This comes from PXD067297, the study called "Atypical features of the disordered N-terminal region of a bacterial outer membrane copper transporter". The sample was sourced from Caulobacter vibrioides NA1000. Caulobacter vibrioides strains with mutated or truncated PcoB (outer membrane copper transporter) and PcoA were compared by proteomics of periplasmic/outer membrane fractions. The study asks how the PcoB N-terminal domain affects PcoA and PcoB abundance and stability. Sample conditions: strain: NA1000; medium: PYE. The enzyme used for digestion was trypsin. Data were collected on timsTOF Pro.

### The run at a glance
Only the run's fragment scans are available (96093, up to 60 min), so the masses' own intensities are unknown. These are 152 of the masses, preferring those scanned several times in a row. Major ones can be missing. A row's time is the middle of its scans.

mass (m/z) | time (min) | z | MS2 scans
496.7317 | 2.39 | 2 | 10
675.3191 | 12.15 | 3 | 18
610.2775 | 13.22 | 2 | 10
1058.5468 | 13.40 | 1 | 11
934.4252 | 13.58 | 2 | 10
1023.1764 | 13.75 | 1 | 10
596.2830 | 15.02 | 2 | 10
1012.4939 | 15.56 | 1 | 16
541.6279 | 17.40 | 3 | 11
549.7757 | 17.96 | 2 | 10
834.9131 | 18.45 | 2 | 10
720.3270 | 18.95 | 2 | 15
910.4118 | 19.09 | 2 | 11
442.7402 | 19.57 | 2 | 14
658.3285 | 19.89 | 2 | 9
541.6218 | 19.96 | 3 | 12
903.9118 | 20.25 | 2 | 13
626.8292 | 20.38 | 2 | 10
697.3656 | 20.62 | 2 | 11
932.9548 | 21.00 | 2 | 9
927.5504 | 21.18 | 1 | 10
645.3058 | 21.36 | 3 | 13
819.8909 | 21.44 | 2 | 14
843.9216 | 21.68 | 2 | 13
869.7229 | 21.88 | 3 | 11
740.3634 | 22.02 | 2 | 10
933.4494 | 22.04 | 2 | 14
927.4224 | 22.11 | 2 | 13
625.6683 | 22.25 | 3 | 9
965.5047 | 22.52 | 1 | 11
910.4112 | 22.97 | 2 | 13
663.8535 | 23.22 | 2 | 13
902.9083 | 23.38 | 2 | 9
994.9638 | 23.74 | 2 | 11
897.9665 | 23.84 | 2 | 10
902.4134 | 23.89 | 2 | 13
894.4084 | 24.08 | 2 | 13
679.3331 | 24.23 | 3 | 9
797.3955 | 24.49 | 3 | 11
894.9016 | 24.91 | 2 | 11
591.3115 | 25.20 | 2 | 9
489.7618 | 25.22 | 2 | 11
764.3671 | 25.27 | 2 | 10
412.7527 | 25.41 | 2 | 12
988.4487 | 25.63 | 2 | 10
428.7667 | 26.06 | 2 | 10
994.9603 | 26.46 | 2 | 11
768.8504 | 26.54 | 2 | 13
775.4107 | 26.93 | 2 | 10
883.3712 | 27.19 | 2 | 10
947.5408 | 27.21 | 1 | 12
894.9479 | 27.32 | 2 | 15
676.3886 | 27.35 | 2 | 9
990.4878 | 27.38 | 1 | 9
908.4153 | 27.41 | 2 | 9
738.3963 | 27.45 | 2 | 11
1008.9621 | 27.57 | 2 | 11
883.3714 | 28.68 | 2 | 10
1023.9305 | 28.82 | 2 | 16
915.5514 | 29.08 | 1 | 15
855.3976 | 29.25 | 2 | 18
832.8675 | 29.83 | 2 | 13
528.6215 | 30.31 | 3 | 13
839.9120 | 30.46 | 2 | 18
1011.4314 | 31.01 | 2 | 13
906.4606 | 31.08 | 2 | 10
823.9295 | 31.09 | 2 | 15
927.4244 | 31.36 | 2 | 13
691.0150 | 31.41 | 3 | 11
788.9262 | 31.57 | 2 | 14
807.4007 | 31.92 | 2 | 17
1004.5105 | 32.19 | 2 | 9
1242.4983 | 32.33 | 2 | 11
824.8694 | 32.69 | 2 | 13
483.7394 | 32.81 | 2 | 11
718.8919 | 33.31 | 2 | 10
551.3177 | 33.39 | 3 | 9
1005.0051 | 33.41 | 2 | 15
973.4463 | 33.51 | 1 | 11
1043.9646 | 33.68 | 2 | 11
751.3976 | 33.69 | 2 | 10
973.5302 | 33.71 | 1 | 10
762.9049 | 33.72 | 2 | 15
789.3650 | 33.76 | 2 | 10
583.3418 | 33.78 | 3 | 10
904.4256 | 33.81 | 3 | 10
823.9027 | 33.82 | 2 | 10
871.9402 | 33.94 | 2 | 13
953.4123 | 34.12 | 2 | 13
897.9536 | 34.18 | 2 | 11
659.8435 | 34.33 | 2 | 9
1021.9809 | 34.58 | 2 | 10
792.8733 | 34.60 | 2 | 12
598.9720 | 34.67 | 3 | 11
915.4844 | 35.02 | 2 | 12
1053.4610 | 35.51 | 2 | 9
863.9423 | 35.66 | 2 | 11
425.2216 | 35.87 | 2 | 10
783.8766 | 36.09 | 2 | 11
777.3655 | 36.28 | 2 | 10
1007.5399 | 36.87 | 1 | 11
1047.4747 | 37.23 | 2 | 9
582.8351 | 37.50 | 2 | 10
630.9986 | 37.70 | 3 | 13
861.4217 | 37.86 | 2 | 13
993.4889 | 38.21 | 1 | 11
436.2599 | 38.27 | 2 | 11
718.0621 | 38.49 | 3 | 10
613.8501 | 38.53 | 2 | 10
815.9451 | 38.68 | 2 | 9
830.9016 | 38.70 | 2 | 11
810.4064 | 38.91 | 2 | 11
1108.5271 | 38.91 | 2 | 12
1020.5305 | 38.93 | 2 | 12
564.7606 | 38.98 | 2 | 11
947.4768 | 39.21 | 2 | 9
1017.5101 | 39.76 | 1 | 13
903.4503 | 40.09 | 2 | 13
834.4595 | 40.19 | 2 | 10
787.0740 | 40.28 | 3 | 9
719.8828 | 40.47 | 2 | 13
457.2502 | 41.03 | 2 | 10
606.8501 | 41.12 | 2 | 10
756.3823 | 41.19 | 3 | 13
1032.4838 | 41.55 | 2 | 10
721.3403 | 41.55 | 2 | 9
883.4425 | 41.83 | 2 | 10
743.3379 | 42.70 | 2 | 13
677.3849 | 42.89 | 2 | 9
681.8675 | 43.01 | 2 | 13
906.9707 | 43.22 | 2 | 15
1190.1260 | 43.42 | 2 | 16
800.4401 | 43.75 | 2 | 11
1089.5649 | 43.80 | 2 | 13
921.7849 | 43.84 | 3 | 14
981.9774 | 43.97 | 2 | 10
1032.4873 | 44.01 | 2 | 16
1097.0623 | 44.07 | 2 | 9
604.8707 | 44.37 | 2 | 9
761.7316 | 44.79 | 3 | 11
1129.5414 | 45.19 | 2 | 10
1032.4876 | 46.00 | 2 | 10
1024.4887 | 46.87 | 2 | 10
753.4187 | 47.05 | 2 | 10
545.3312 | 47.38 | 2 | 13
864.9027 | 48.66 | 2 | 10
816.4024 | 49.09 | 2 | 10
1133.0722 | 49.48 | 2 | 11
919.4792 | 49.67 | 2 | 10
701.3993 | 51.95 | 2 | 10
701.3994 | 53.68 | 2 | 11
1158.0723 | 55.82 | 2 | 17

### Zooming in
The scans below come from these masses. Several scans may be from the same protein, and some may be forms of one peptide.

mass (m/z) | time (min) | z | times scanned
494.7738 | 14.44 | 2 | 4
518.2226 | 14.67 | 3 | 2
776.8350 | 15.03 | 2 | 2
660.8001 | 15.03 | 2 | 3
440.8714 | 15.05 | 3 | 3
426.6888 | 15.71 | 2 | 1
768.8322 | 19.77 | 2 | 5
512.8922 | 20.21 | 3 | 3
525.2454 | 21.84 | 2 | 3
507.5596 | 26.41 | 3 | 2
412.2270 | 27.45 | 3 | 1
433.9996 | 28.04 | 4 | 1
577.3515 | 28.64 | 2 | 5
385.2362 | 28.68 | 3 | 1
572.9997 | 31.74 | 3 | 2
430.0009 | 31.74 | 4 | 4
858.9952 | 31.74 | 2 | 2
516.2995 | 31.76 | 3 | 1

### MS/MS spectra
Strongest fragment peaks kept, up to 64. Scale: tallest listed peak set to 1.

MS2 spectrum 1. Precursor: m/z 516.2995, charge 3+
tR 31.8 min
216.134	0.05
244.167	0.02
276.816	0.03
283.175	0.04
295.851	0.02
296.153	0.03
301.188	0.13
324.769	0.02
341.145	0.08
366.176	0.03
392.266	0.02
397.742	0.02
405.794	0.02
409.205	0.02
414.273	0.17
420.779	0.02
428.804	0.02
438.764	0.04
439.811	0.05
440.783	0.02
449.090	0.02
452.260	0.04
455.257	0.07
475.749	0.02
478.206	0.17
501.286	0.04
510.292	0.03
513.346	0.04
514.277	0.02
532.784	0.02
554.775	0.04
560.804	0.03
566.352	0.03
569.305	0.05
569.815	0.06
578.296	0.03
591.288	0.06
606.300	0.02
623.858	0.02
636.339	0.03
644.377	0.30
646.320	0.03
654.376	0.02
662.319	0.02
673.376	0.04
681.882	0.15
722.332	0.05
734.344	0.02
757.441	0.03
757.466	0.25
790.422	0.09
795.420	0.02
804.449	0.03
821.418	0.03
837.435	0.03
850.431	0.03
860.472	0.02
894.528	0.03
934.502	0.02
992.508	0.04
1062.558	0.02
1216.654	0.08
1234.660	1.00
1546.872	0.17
Assignments: 244.167 = y2 +PK | 301.188 = y3 +G | 414.273 = y4 +I | 513.346 = y5 +V | 644.377 = y6 +M | 757.466 = y7 +I | 894.528 = y8 +H | 569.305 = y11^2 +GAD | 1234.660 = y12 +P | 681.882 = y13^2 +K | 790.422 = b8 | 452.260 = b9^2 +I | 623.858 = b12^2 +MVI | 283.175 = y3-H2O | 992.508 = y9-NH3 | 560.804 = y11-NH3^2 | 1216.654 = y12-H2O | 673.376 = y13-NH3^2 | 392.266 = b4-H2O | 636.339 = b7-NH3 | 510.292 = parent-H2O^3 | 341.145 = int. PGAD | 366.176 = int. DHI | 478.206 = int. PGADH | 591.288 = int. PGADHI
Shortlist:
1) ALKPGADHIMVIGPK, 0.99

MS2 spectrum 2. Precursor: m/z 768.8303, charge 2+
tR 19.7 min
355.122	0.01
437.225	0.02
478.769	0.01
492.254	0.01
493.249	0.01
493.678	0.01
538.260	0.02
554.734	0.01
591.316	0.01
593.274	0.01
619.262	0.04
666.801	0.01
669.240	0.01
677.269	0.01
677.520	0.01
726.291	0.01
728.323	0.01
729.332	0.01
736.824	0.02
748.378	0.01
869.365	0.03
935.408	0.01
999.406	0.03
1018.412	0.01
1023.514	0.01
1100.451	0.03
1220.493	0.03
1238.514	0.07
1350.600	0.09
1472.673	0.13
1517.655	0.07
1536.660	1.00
Assignments: 999.406 = y9 | 1100.451 = y10 +T | 619.262 = y11^2 +H | 1350.600 = y12 +I | 538.260 = b5 | 1018.412 = b9 | 935.408 = y9-CH4SO | 1220.493 = y11-NH3 | 666.801 = y12-H2O^2 | 1536.660 = parent
Shortlist:
1) GEIHTM[+15.9949]SMDGGVMR, 0.50
2) GEIHTMSM[+15.9949]DGGVMR, 0.30
3) GEIHTMSMDGGVM[+15.9949]R, 0.10
Positional isomers that this scan does not fully resolve.

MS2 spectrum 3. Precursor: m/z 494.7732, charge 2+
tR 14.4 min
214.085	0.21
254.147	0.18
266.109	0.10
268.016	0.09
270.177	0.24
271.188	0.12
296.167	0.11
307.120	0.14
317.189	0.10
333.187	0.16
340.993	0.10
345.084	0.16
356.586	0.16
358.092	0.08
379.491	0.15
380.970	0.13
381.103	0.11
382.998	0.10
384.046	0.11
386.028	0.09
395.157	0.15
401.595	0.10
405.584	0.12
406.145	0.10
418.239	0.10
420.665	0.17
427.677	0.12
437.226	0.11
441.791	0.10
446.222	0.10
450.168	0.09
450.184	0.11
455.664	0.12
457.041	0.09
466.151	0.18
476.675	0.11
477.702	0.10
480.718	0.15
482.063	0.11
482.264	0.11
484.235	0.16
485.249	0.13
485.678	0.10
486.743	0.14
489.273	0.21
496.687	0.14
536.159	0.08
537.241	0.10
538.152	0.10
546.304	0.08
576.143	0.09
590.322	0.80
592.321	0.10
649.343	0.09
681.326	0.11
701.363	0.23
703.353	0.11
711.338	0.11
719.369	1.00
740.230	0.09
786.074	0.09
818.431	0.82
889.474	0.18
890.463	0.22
Assignments: 317.189 = y3 +AAR | 489.273 = y5 +TA | 590.322 = y6 +T | 719.369 = y7 +E | 818.431 = y8 +V | 889.474 = y9 +A | 270.177 = b3 +VAV | 701.363 = y7-H2O | 482.264 = b5-H2O
Shortlist:
1) VAVETTAAAR, 0.99

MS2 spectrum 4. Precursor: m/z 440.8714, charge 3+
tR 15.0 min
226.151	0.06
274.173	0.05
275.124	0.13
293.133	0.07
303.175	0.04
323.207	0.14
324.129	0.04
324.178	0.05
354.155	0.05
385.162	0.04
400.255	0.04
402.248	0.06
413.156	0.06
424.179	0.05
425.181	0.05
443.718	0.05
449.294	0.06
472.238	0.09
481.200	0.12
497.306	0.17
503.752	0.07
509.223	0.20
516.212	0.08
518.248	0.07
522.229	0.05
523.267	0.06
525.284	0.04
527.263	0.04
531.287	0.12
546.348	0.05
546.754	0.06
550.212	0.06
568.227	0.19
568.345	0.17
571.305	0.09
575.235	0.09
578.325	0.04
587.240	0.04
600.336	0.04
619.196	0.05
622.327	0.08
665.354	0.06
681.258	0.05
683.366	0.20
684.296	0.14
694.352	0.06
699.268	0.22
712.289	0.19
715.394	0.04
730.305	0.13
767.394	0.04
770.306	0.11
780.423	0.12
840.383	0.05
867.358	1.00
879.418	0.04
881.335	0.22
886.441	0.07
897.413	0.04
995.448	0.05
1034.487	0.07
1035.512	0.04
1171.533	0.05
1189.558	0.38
Assignments: 293.133 = y2 +HH | 424.179 = y3 +M | 481.200 = y4 +G | 568.227 = y5 +S | 699.268 = y6 +M | 770.306 = y7 +A | 867.358 = y8 +P | 995.448 = y9 +K | 546.754 = y10^2 +P | 1189.558 = y11 +P | 622.327 = b6 | 275.124 = y2-H2O | 550.212 = y5-H2O | 681.258 = y6-H2O | 425.181 = y8-H2O^2 | 1171.533 = y11-H2O | 879.418 = b9-H2O | 323.207 = int. PPK | 413.156 = int. SGMH | 525.284 = int. PKPAM
Shortlist:
1) MPPKPAMSGMHH, 0.99
Looks chimeric with: TPDAPPGVK (2+, m/z 441.24): 400.255 = y4 | 497.306 = y5 | 568.345 = y6 | 683.366 = y7 | 780.423 = y8

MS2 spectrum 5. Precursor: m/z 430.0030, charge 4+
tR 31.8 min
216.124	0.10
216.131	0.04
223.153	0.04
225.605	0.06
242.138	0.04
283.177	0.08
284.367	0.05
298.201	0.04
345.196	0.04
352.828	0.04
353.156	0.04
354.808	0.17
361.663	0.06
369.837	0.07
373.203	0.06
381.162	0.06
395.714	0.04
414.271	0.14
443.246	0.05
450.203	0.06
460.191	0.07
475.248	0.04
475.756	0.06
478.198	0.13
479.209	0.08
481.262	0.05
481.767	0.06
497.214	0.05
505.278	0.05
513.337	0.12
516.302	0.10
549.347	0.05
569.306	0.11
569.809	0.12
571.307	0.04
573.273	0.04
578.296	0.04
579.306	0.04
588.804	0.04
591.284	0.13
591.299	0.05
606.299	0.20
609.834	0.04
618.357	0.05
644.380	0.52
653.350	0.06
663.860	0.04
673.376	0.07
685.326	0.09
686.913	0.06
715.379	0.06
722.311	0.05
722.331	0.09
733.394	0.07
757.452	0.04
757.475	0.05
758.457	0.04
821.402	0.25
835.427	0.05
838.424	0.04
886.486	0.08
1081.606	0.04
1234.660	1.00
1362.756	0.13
Relative to scan 1, the neutral mass is about 170.11 Da heavier. Recurring here: that scan's y4, y5, y6, y11^2 and y12.
Assignments: 414.271 = y4 | 513.337 = y5 +V | 644.380 = y6 +M | 505.278 = y9^2 +DHI | 569.306 = y11^2 +GA | 1234.660 = y12 +P | 1362.756 = y13 +K | 516.302 = y15^3 +AL | 283.177 = y3-H2O | 481.262 = int. HIMV | 497.214 = int. DHIM | 591.284 = int. PGADHI | 569.809 = y11^2 isotope
Shortlist:
1) AVALKPGADHIMVIGPK, 0.99

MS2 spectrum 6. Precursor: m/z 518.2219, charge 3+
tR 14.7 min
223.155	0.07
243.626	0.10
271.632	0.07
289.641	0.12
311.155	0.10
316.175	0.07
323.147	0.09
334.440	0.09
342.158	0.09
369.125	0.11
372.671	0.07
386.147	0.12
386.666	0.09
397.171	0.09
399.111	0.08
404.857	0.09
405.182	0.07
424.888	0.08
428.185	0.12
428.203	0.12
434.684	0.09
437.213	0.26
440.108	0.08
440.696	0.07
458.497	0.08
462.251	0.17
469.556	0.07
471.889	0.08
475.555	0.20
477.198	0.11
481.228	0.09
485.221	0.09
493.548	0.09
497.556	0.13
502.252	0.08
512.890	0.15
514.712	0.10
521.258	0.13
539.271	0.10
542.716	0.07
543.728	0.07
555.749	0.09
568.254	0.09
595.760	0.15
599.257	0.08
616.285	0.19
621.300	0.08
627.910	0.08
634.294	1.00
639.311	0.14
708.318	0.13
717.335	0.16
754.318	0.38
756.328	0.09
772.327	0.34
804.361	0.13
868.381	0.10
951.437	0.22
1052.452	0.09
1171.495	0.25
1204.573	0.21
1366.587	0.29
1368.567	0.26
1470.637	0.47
Assignments: 462.251 = y4 | 634.294 = y6 +DG | 434.684 = y8^2 +SM[+15.9949] | 1366.587 = y12 | 437.213 = b4 | 772.327 = b7 +TM[+15.9949]S | 386.666 = b7^2 | 502.252 = y5-NH3 | 616.285 = y6-H2O | 717.335 = y7-CH4SO | 804.361 = y8-CH4SO | 1052.452 = y10-CH4SO | 621.300 = b6-CH4SO | 754.318 = b7-H2O | 386.147 = int. HTM[+15.9949]
Shortlist:
1) GEIHTM[+15.9949]SM[+15.9949]DGGVMR, 0.90

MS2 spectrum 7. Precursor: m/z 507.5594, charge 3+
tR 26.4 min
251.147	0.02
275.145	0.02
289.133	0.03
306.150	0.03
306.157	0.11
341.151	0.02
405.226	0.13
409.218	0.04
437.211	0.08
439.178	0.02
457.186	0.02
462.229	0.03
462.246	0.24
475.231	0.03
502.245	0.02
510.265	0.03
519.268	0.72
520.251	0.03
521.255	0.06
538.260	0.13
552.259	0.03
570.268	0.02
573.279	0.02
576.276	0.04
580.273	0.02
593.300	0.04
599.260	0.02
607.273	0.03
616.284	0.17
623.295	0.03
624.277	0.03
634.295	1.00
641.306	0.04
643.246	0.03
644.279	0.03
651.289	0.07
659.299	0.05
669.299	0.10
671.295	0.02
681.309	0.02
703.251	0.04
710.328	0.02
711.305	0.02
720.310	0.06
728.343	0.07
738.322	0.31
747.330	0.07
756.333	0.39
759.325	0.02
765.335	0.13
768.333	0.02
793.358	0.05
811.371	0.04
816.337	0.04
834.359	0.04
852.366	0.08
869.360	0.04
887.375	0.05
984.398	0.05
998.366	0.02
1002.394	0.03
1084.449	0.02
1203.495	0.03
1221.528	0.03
Compared with scan 6, the neutral mass is about 31.99 Da lighter. The peaks in common include that scan's b4, y4 and y6.
Assignments: 306.157 = y2 +MR | 405.226 = y3 +V | 462.246 = y4 +G | 519.268 = y5 +G | 634.295 = y6 +D | 765.335 = y7 +M | 852.366 = y8 +S | 1084.449 = y10 +TM | 437.211 = b4 | 538.260 = b5 +T | 669.299 = b6 +M | 756.333 = b7 +S | 887.375 = b8 +M | 1002.394 = b9 +D | 289.133 = y2-NH3 | 502.245 = y5-NH3 | 616.284 = y6-H2O | 747.330 = y7-H2O | 834.359 = y8-H2O | 1203.495 = y11-H2O | 520.251 = b5-H2O | 651.289 = b6-H2O | 738.322 = b7-H2O | 869.360 = b8-H2O | 409.218 = a4 | 510.265 = a5 | 641.306 = a6 | 251.147 = int. IH | 457.186 = int. HTMS
Shortlist:
1) GEIHTMSMDGGVMR, 0.99

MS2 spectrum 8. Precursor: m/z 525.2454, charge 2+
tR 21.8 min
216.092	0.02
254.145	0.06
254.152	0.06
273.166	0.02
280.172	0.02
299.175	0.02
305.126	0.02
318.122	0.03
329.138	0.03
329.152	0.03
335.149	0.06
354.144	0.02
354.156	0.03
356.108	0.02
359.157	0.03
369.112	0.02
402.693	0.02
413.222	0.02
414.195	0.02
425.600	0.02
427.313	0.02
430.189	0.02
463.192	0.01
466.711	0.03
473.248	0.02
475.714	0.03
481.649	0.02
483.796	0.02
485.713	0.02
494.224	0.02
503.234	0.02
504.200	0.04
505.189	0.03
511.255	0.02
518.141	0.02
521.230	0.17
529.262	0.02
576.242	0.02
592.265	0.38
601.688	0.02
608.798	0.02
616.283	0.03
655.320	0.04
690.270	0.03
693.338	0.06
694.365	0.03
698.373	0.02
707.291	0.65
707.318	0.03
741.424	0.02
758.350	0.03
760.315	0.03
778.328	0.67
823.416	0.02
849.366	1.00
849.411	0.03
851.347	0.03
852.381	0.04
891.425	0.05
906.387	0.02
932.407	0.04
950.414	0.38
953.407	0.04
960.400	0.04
Assignments: 335.149 = y2 +C[+57.0215]R | 521.230 = y3 +W | 592.265 = y4 +A | 707.291 = y5 +D | 778.328 = y6 +A | 849.366 = y7 +A | 950.414 = y8 +T | 475.714 = y8^2 | 529.262 = b6 | 318.122 = y2-NH3 | 504.200 = y3-NH3 | 690.270 = y5-NH3 | 760.315 = y6-H2O | 932.407 = y8-H2O | 254.152 = b3-H2O | 511.255 = b6-H2O | 359.157 = int. TAAD
Shortlist:
1) VTAADAWC[+57.0215]R, 0.99

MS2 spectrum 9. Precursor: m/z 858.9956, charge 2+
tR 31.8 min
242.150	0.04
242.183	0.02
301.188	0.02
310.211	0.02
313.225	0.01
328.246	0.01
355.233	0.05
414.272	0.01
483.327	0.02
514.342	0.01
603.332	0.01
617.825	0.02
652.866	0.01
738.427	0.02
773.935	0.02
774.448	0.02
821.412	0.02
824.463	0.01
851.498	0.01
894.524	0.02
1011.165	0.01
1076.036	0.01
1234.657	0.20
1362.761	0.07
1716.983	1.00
Same neutral mass as scan 5, in a different charge state and at about the same time. Shared peaks include that scan's y4, y12 and y13.
Assignments: 301.188 = y3 +GPK | 414.272 = y4 +I | 894.524 = y8 | 1234.657 = y12 | 617.825 = y12^2 | 1362.761 = y13 +K | 738.427 = y14^2 +L | 773.935 = y15^2 +A | 242.150 = b3 +AVA | 355.233 = b4 +L | 483.327 = b5 +K | 1716.983 = parent | 313.225 = int. ALK
Shortlist:
1) AVALKPGADHIMVIGPK, 0.90

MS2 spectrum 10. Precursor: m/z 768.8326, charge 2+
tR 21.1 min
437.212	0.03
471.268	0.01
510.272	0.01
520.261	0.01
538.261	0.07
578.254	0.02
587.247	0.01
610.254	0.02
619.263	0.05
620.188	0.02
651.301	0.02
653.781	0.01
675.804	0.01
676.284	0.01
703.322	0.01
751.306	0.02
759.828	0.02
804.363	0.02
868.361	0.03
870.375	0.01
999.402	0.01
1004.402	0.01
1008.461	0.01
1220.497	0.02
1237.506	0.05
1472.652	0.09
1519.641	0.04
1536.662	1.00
Relative to scan 7, the neutral mass is about 15.99 Da heavier. Shared peaks include scan 7's b4 and b5. Shifted by that mass: scan 7's y8 to 868.361.
Assignments: 868.361 = y8 | 999.402 = y9 +M | 1237.506 = y11 +HT | 619.263 = y11^2 | 675.804 = y12^2 +I | 437.212 = b4 | 538.261 = b5 +T | 804.363 = y8-CH4SO | 610.254 = y11-H2O^2 | 759.828 = parent-H2O^2 | 1536.662 = parent
Shortlist:
1) GEIHTMSM[+15.9949]DGGVMR, 0.65
2) GEIHTMSMDGGVM[+15.9949]R, 0.20
Positional isomers that this scan does not fully resolve.

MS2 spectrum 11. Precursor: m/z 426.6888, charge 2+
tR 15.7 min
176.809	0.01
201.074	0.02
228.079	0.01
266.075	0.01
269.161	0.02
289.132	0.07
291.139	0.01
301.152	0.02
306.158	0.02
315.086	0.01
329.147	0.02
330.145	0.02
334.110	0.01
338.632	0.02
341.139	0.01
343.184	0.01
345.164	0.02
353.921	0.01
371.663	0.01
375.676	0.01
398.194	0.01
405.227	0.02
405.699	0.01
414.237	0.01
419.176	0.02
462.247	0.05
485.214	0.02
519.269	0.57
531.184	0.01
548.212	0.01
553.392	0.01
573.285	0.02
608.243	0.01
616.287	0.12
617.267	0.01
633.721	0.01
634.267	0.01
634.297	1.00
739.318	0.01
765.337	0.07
Compared with scan 7, this peptide measures about 668.29 Da lighter. The peaks in common include that scan's y2, y3, y4, y5, y6 and y7. Moved by the same mass: scan 7's b9 to 334.110 (b3 here).
Assignments: 306.158 = y2 +MR | 405.227 = y3 +V | 462.247 = y4 +G | 519.269 = y5 +G | 634.297 = y6 +D | 765.337 = y7 +M | 334.110 = b3 +SMD | 289.132 = y2-NH3 | 616.287 = y6-H2O | 617.267 = y6-NH3 | 329.147 = int. DGGV
Shortlist:
1) SMDGGVMR, 0.99

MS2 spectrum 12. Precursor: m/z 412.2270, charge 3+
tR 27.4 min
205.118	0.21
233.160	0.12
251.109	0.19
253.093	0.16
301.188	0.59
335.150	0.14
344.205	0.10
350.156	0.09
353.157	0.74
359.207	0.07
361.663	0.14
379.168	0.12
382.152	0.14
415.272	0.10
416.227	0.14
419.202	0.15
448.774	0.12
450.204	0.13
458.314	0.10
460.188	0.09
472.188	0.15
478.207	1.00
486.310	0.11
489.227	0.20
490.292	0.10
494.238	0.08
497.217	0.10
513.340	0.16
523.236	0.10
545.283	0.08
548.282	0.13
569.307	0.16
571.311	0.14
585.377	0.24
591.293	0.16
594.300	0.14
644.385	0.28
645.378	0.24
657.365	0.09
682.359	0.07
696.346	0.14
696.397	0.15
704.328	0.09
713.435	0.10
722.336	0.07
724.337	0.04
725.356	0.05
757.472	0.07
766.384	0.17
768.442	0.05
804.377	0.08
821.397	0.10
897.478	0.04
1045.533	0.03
Compared with scan 1, the neutral mass is about 312.22 Da lighter. The peaks in common include scan 1's y3, y5, y6, y7 and y11^2. Moved by the same mass: scan 1's b8 to 478.207 (b5 here).
Assignments: 301.188 = y3 +GPK | 513.340 = y5 +VI | 644.385 = y6 +M | 757.472 = y7 +I | 569.307 = y11^2 | 478.207 = b5 | 591.293 = b6 +I | 722.336 = b7 +M | 361.663 = b7^2 | 821.397 = b8 +V | 460.188 = b5-H2O | 704.328 = b7-H2O | 497.217 = int. DHIM
Shortlist:
1) PGADHIMVIGPK, 0.99

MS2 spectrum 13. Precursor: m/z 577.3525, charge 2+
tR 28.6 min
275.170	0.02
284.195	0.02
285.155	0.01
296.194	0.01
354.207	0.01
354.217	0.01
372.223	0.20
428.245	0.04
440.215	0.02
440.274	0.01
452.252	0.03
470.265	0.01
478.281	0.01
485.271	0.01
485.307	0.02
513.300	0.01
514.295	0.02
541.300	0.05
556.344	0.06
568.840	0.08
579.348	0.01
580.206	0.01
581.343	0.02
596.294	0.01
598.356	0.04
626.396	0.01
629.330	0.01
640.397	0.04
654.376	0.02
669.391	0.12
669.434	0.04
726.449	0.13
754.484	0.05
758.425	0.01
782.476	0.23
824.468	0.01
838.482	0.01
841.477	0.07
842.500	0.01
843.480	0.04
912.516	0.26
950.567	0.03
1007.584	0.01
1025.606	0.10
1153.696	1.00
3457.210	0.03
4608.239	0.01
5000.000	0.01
Assignments: 275.170 = y3 +AGK | 372.223 = y4 +P | 485.307 = y5 +L | 556.344 = y6 +A | 669.434 = y7 +L | 726.449 = y8 +G | 841.477 = y9 +D | 912.516 = y10 +A | 1025.606 = y11 +L | 513.300 = y11^2 | 428.245 = b4 | 485.271 = b5 +G | 598.356 = b6 +L | 669.391 = b7 +A | 782.476 = b8 +L | 440.274 = b9^2 +P | 950.567 = b10 +A | 1007.584 = b11 +G | 296.194 = b3-NH3 | 754.484 = a8 | 568.840 = parent-NH3^2 | 1153.696 = parent
Shortlist:
1) KLADGLALPAGK, 0.99

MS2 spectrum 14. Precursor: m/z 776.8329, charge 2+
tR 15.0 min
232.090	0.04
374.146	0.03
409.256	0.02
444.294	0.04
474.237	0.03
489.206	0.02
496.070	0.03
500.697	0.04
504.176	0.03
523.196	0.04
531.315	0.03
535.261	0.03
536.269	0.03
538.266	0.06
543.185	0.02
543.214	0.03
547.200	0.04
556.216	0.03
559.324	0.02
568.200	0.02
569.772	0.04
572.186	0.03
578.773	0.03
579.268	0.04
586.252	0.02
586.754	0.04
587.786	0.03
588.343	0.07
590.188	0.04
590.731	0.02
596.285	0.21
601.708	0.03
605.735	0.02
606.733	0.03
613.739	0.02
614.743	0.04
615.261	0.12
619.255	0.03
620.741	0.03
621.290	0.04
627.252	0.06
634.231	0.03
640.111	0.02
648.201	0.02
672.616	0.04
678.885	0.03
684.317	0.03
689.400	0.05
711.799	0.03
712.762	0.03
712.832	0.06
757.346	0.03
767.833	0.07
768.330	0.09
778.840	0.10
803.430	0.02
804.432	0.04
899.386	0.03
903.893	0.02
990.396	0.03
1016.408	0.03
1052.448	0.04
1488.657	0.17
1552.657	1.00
Assignments: 535.261 = y5 | 627.252 = y11^2 | 538.266 = b5 | 1052.448 = y10-CH4SO | 500.697 = b9-H2O^2 | 767.833 = parent-H2O^2 | 768.330 = parent-NH3^2 | 1552.657 = parent
Shortlist:
1) GEIHTM[+15.9949]SMDGGVM[+15.9949]R, 0.30
2) GEIHTMSM[+15.9949]DGGVM[+15.9949]R, 0.20
3) GEIHTM[+15.9949]SM[+15.9949]DGGVMR, 0.10
4) something else, 0.40
Positional isomers that this scan does not fully resolve.

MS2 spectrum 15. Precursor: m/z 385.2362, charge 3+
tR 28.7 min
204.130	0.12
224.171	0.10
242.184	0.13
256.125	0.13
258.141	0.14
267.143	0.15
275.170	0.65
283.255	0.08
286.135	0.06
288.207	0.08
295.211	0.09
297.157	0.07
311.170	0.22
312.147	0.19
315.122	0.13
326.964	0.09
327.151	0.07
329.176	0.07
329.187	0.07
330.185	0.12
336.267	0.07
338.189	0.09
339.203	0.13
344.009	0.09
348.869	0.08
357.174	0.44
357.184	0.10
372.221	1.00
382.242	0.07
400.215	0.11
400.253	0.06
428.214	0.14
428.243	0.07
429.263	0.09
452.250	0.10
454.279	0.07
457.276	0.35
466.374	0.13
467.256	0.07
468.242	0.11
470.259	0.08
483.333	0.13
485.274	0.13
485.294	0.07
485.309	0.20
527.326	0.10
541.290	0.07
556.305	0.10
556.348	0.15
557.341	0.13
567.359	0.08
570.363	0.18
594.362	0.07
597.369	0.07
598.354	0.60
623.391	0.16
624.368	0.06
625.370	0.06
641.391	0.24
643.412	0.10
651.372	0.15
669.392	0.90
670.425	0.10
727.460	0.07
Same neutral mass as scan 13, at another charge and at about the same time. Recurring here: scan 13's b4, b5, b6, b7, y3, y4, y5 and y6.
Assignments: 275.170 = y3 +AGK | 372.221 = y4 +P | 485.309 = y5 +L | 556.348 = y6 +A | 242.184 = b2 +KL | 428.243 = b4 +AD | 485.274 = b5 +G | 598.354 = b6 +L | 669.392 = b7 +A | 258.141 = y3-NH3 | 295.211 = b3-H2O | 467.256 = b5-H2O | 468.242 = b5-NH3 | 651.372 = b7-H2O | 400.253 = a4 | 457.276 = a5 | 570.363 = a6 | 339.203 = int. LPAG | 357.174 = int. LADG
Shortlist:
1) KLADGLALPAGK, 0.99

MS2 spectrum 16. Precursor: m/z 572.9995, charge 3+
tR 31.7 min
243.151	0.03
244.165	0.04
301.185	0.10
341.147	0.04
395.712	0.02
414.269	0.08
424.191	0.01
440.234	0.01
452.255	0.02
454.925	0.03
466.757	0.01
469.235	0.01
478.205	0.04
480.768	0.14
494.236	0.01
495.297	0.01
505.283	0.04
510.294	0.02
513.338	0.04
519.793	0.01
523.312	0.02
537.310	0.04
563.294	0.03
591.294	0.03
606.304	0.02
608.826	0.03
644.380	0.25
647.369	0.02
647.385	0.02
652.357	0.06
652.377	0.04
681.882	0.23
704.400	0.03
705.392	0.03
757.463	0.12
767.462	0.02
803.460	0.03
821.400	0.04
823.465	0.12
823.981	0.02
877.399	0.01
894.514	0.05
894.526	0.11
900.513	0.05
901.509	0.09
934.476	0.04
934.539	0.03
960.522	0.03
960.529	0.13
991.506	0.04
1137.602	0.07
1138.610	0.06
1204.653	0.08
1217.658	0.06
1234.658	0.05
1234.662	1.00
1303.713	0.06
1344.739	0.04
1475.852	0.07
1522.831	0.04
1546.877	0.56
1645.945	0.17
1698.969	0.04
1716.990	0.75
The same neutral mass as scan 9, at another charge and at about the same time. Shared peaks include that scan's y3, y4, y8 and y12.
Assignments: 244.165 = y2 +PK | 301.185 = y3 +G | 414.269 = y4 +I | 513.338 = y5 +V | 644.380 = y6 +M | 757.463 = y7 +I | 894.526 = y8 +H | 505.283 = y9^2 +D | 1137.602 = y11 +GA | 1234.662 = y12 +P | 681.882 = y13^2 +K | 1475.852 = y14 +L | 1546.877 = y15 +A | 1645.945 = y16 +V | 823.465 = b9 | 960.529 = b10 +H | 480.768 = b10^2 | 537.310 = b11^2 +I | 1204.653 = b12 +M | 1303.713 = b13 +V | 652.357 = b13^2 | 1217.658 = y12-NH3 | 608.826 = y12-H2O^2 | 1344.739 = y13-H2O | 1716.990 = parent | 341.147 = int. PGAD | 478.205 = int. PGADH | 1138.610 = y11 isotope
Shortlist:
1) AVALKPGADHIMVIGPK, 0.99

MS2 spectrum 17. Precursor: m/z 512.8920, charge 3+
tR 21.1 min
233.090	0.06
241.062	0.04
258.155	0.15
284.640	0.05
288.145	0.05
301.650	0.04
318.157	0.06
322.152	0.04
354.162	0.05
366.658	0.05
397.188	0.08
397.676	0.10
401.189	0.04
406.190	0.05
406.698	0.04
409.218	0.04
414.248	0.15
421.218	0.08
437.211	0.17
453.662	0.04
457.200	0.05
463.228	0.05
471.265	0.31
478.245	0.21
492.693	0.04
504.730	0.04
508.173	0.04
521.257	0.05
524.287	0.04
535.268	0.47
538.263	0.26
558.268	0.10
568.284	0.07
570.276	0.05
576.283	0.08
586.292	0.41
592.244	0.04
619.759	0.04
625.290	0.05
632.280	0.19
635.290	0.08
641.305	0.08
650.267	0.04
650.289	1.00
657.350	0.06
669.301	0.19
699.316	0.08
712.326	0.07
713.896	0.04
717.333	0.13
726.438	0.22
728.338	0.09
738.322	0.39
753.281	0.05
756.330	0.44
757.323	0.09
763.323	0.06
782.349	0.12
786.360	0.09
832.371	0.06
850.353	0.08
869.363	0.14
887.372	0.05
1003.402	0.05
Compared with scan 7, this peptide measures about 16.00 Da heavier. The peaks in common include that scan's b4, b5, b6, b7 and b8. Shifted by that mass: scan 7's y2 to 322.152, y3 to 421.218, y4 to 478.245, y5 to 535.268, y6 to 650.289.
Assignments: 322.152 = y2 +M[+15.9949]R | 421.218 = y3 +V | 478.245 = y4 +G | 535.268 = y5 +G | 650.289 = y6 +D | 437.211 = b4 | 538.263 = b5 +T | 669.301 = b6 +M | 756.330 = b7 +S | 887.372 = b8 +M | 258.155 = y2-CH4SO | 471.265 = y5-CH4SO | 586.292 = y6-CH4SO | 632.280 = y6-H2O | 717.333 = y7-CH4SO | 763.323 = y7-H2O | 850.353 = y8-H2O | 738.322 = b7-H2O | 869.363 = b8-H2O | 492.693 = b9-H2O^2 | 409.218 = a4 | 641.305 = a6 | 728.338 = a7
Shortlist:
1) GEIHTMSMDGGVM[+15.9949]R, 0.99

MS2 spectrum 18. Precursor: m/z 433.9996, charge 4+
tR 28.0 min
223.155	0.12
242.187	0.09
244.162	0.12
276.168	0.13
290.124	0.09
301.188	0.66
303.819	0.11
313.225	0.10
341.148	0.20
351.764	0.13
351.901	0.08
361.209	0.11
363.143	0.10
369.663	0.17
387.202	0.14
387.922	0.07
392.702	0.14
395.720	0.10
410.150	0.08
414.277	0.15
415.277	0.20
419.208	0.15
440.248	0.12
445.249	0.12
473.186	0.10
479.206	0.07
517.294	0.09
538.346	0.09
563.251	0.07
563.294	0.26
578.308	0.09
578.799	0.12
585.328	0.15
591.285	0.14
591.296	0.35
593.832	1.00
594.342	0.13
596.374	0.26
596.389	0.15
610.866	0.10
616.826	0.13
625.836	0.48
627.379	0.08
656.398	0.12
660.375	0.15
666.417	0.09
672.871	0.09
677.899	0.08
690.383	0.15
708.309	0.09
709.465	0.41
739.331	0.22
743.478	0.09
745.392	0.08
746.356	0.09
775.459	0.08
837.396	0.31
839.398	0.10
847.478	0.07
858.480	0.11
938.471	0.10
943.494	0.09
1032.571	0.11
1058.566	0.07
Compared with scan 16, the neutral mass is about 15.99 Da heavier. The peaks in common include scan 16's y2, y3 and y4. Moved by the same mass: scan 16's y6 to 660.375.
Assignments: 244.162 = y2 +PK | 301.188 = y3 +G | 414.277 = y4 +I | 660.375 = y6 +M[+15.9949]V | 625.836 = y12^2 | 596.374 = y6-CH4SO | 709.465 = y7-CH4SO | 593.832 = y12-CH4SO^2 | 616.826 = y12-H2O^2 | 943.494 = b10-NH3
Shortlist:
1) AVALKPGADHIM[+15.9949]VIGPK, 0.90

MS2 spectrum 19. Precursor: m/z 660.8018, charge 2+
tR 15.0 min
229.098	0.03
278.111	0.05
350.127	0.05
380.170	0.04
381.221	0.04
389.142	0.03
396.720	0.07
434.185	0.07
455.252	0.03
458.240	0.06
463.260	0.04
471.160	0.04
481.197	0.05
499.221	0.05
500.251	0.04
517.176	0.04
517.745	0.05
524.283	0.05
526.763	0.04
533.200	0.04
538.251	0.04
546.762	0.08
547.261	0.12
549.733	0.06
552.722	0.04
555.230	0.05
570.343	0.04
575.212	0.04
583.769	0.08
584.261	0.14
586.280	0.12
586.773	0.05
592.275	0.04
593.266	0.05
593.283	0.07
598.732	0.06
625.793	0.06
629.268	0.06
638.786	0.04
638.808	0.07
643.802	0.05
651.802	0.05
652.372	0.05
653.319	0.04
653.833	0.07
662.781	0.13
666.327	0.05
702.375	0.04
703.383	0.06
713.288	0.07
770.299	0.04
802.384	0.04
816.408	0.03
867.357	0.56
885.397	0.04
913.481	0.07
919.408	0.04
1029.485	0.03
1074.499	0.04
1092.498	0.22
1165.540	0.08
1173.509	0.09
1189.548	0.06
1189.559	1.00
Same neutral mass as scan 4, at another charge and at about the same time. Recurring here: that scan's y4, y7, y8, y10^2 and y11.
Assignments: 481.197 = y4 | 770.299 = y7 +AMS | 867.357 = y8 +P | 434.185 = y8^2 | 1092.498 = y10 +PK | 546.762 = y10^2 | 1189.559 = y11 +P | 229.098 = b2 +MP | 1165.540 = b11 | 1074.499 = y10-H2O | 538.251 = y10-NH3^2 | 586.280 = y11-H2O^2 | 586.773 = y11-NH3^2 | 651.802 = parent-H2O^2
Shortlist:
1) MPPKPAMSGMHH, 0.99

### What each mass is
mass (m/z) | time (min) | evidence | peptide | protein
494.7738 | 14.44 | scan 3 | VAVETTAAAR | Copper(I)-binding protein (A0A0H3CFF5)
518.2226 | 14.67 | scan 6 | GEIHTM[+15.9949]SM[+15.9949]DGGVMR | Copper(I)-binding protein (A0A0H3CFF5)
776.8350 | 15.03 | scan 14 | GEIHTM[+15.9949]SMDGGVM[+15.9949]R (only a guess) | Copper(I)-binding protein (A0A0H3CFF5), if the peptide is right
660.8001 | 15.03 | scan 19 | MPPKPAMSGMHH | Copper(I)-binding protein (A0A0H3CFF5)
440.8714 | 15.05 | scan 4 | MPPKPAMSGMHH | Copper(I)-binding protein (A0A0H3CFF5)
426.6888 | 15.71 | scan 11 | SMDGGVMR | Copper(I)-binding protein (A0A0H3CFF5)
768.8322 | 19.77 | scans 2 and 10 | GEIHTMSM[+15.9949]DGGVMR (site uncertain) | Copper(I)-binding protein (A0A0H3CFF5)
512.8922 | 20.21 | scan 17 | GEIHTMSMDGGVM[+15.9949]R | Copper(I)-binding protein (A0A0H3CFF5)
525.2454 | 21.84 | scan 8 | VTAADAWC[+57.0215]R | Copper(I)-binding protein (A0A0H3CFF5)
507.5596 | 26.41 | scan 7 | GEIHTMSMDGGVMR | Copper(I)-binding protein (A0A0H3CFF5)
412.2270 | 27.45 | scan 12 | PGADHIMVIGPK | Copper(I)-binding protein (A0A0H3CFF5)
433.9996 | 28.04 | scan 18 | AVALKPGADHIM[+15.9949]VIGPK | Copper(I)-binding protein (A0A0H3CFF5)
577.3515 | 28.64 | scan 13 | KLADGLALPAGK | Copper(I)-binding protein (A0A0H3CFF5)
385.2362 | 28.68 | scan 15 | KLADGLALPAGK | Copper(I)-binding protein (A0A0H3CFF5)
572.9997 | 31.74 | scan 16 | AVALKPGADHIMVIGPK | Copper(I)-binding protein (A0A0H3CFF5)
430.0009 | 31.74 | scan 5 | AVALKPGADHIMVIGPK | Copper(I)-binding protein (A0A0H3CFF5)
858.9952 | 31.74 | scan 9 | AVALKPGADHIMVIGPK | Copper(I)-binding protein (A0A0H3CFF5)
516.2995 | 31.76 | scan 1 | ALKPGADHIMVIGPK | Copper(I)-binding protein (A0A0H3CFF5)

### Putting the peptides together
- Scans 1, 2, 3, 4, 5, 6, 7, 8, 9, 10, 11, 12, 13, 15, 16, 17, 18 and 19: 9 peptides of Copper(I)-binding protein (CCNA_03617, A0A0H3CFF5). These scans cover residues 25-33, 57-80, 83-111 and 140-151 of its 151 residues. Scan 14 may belong here too.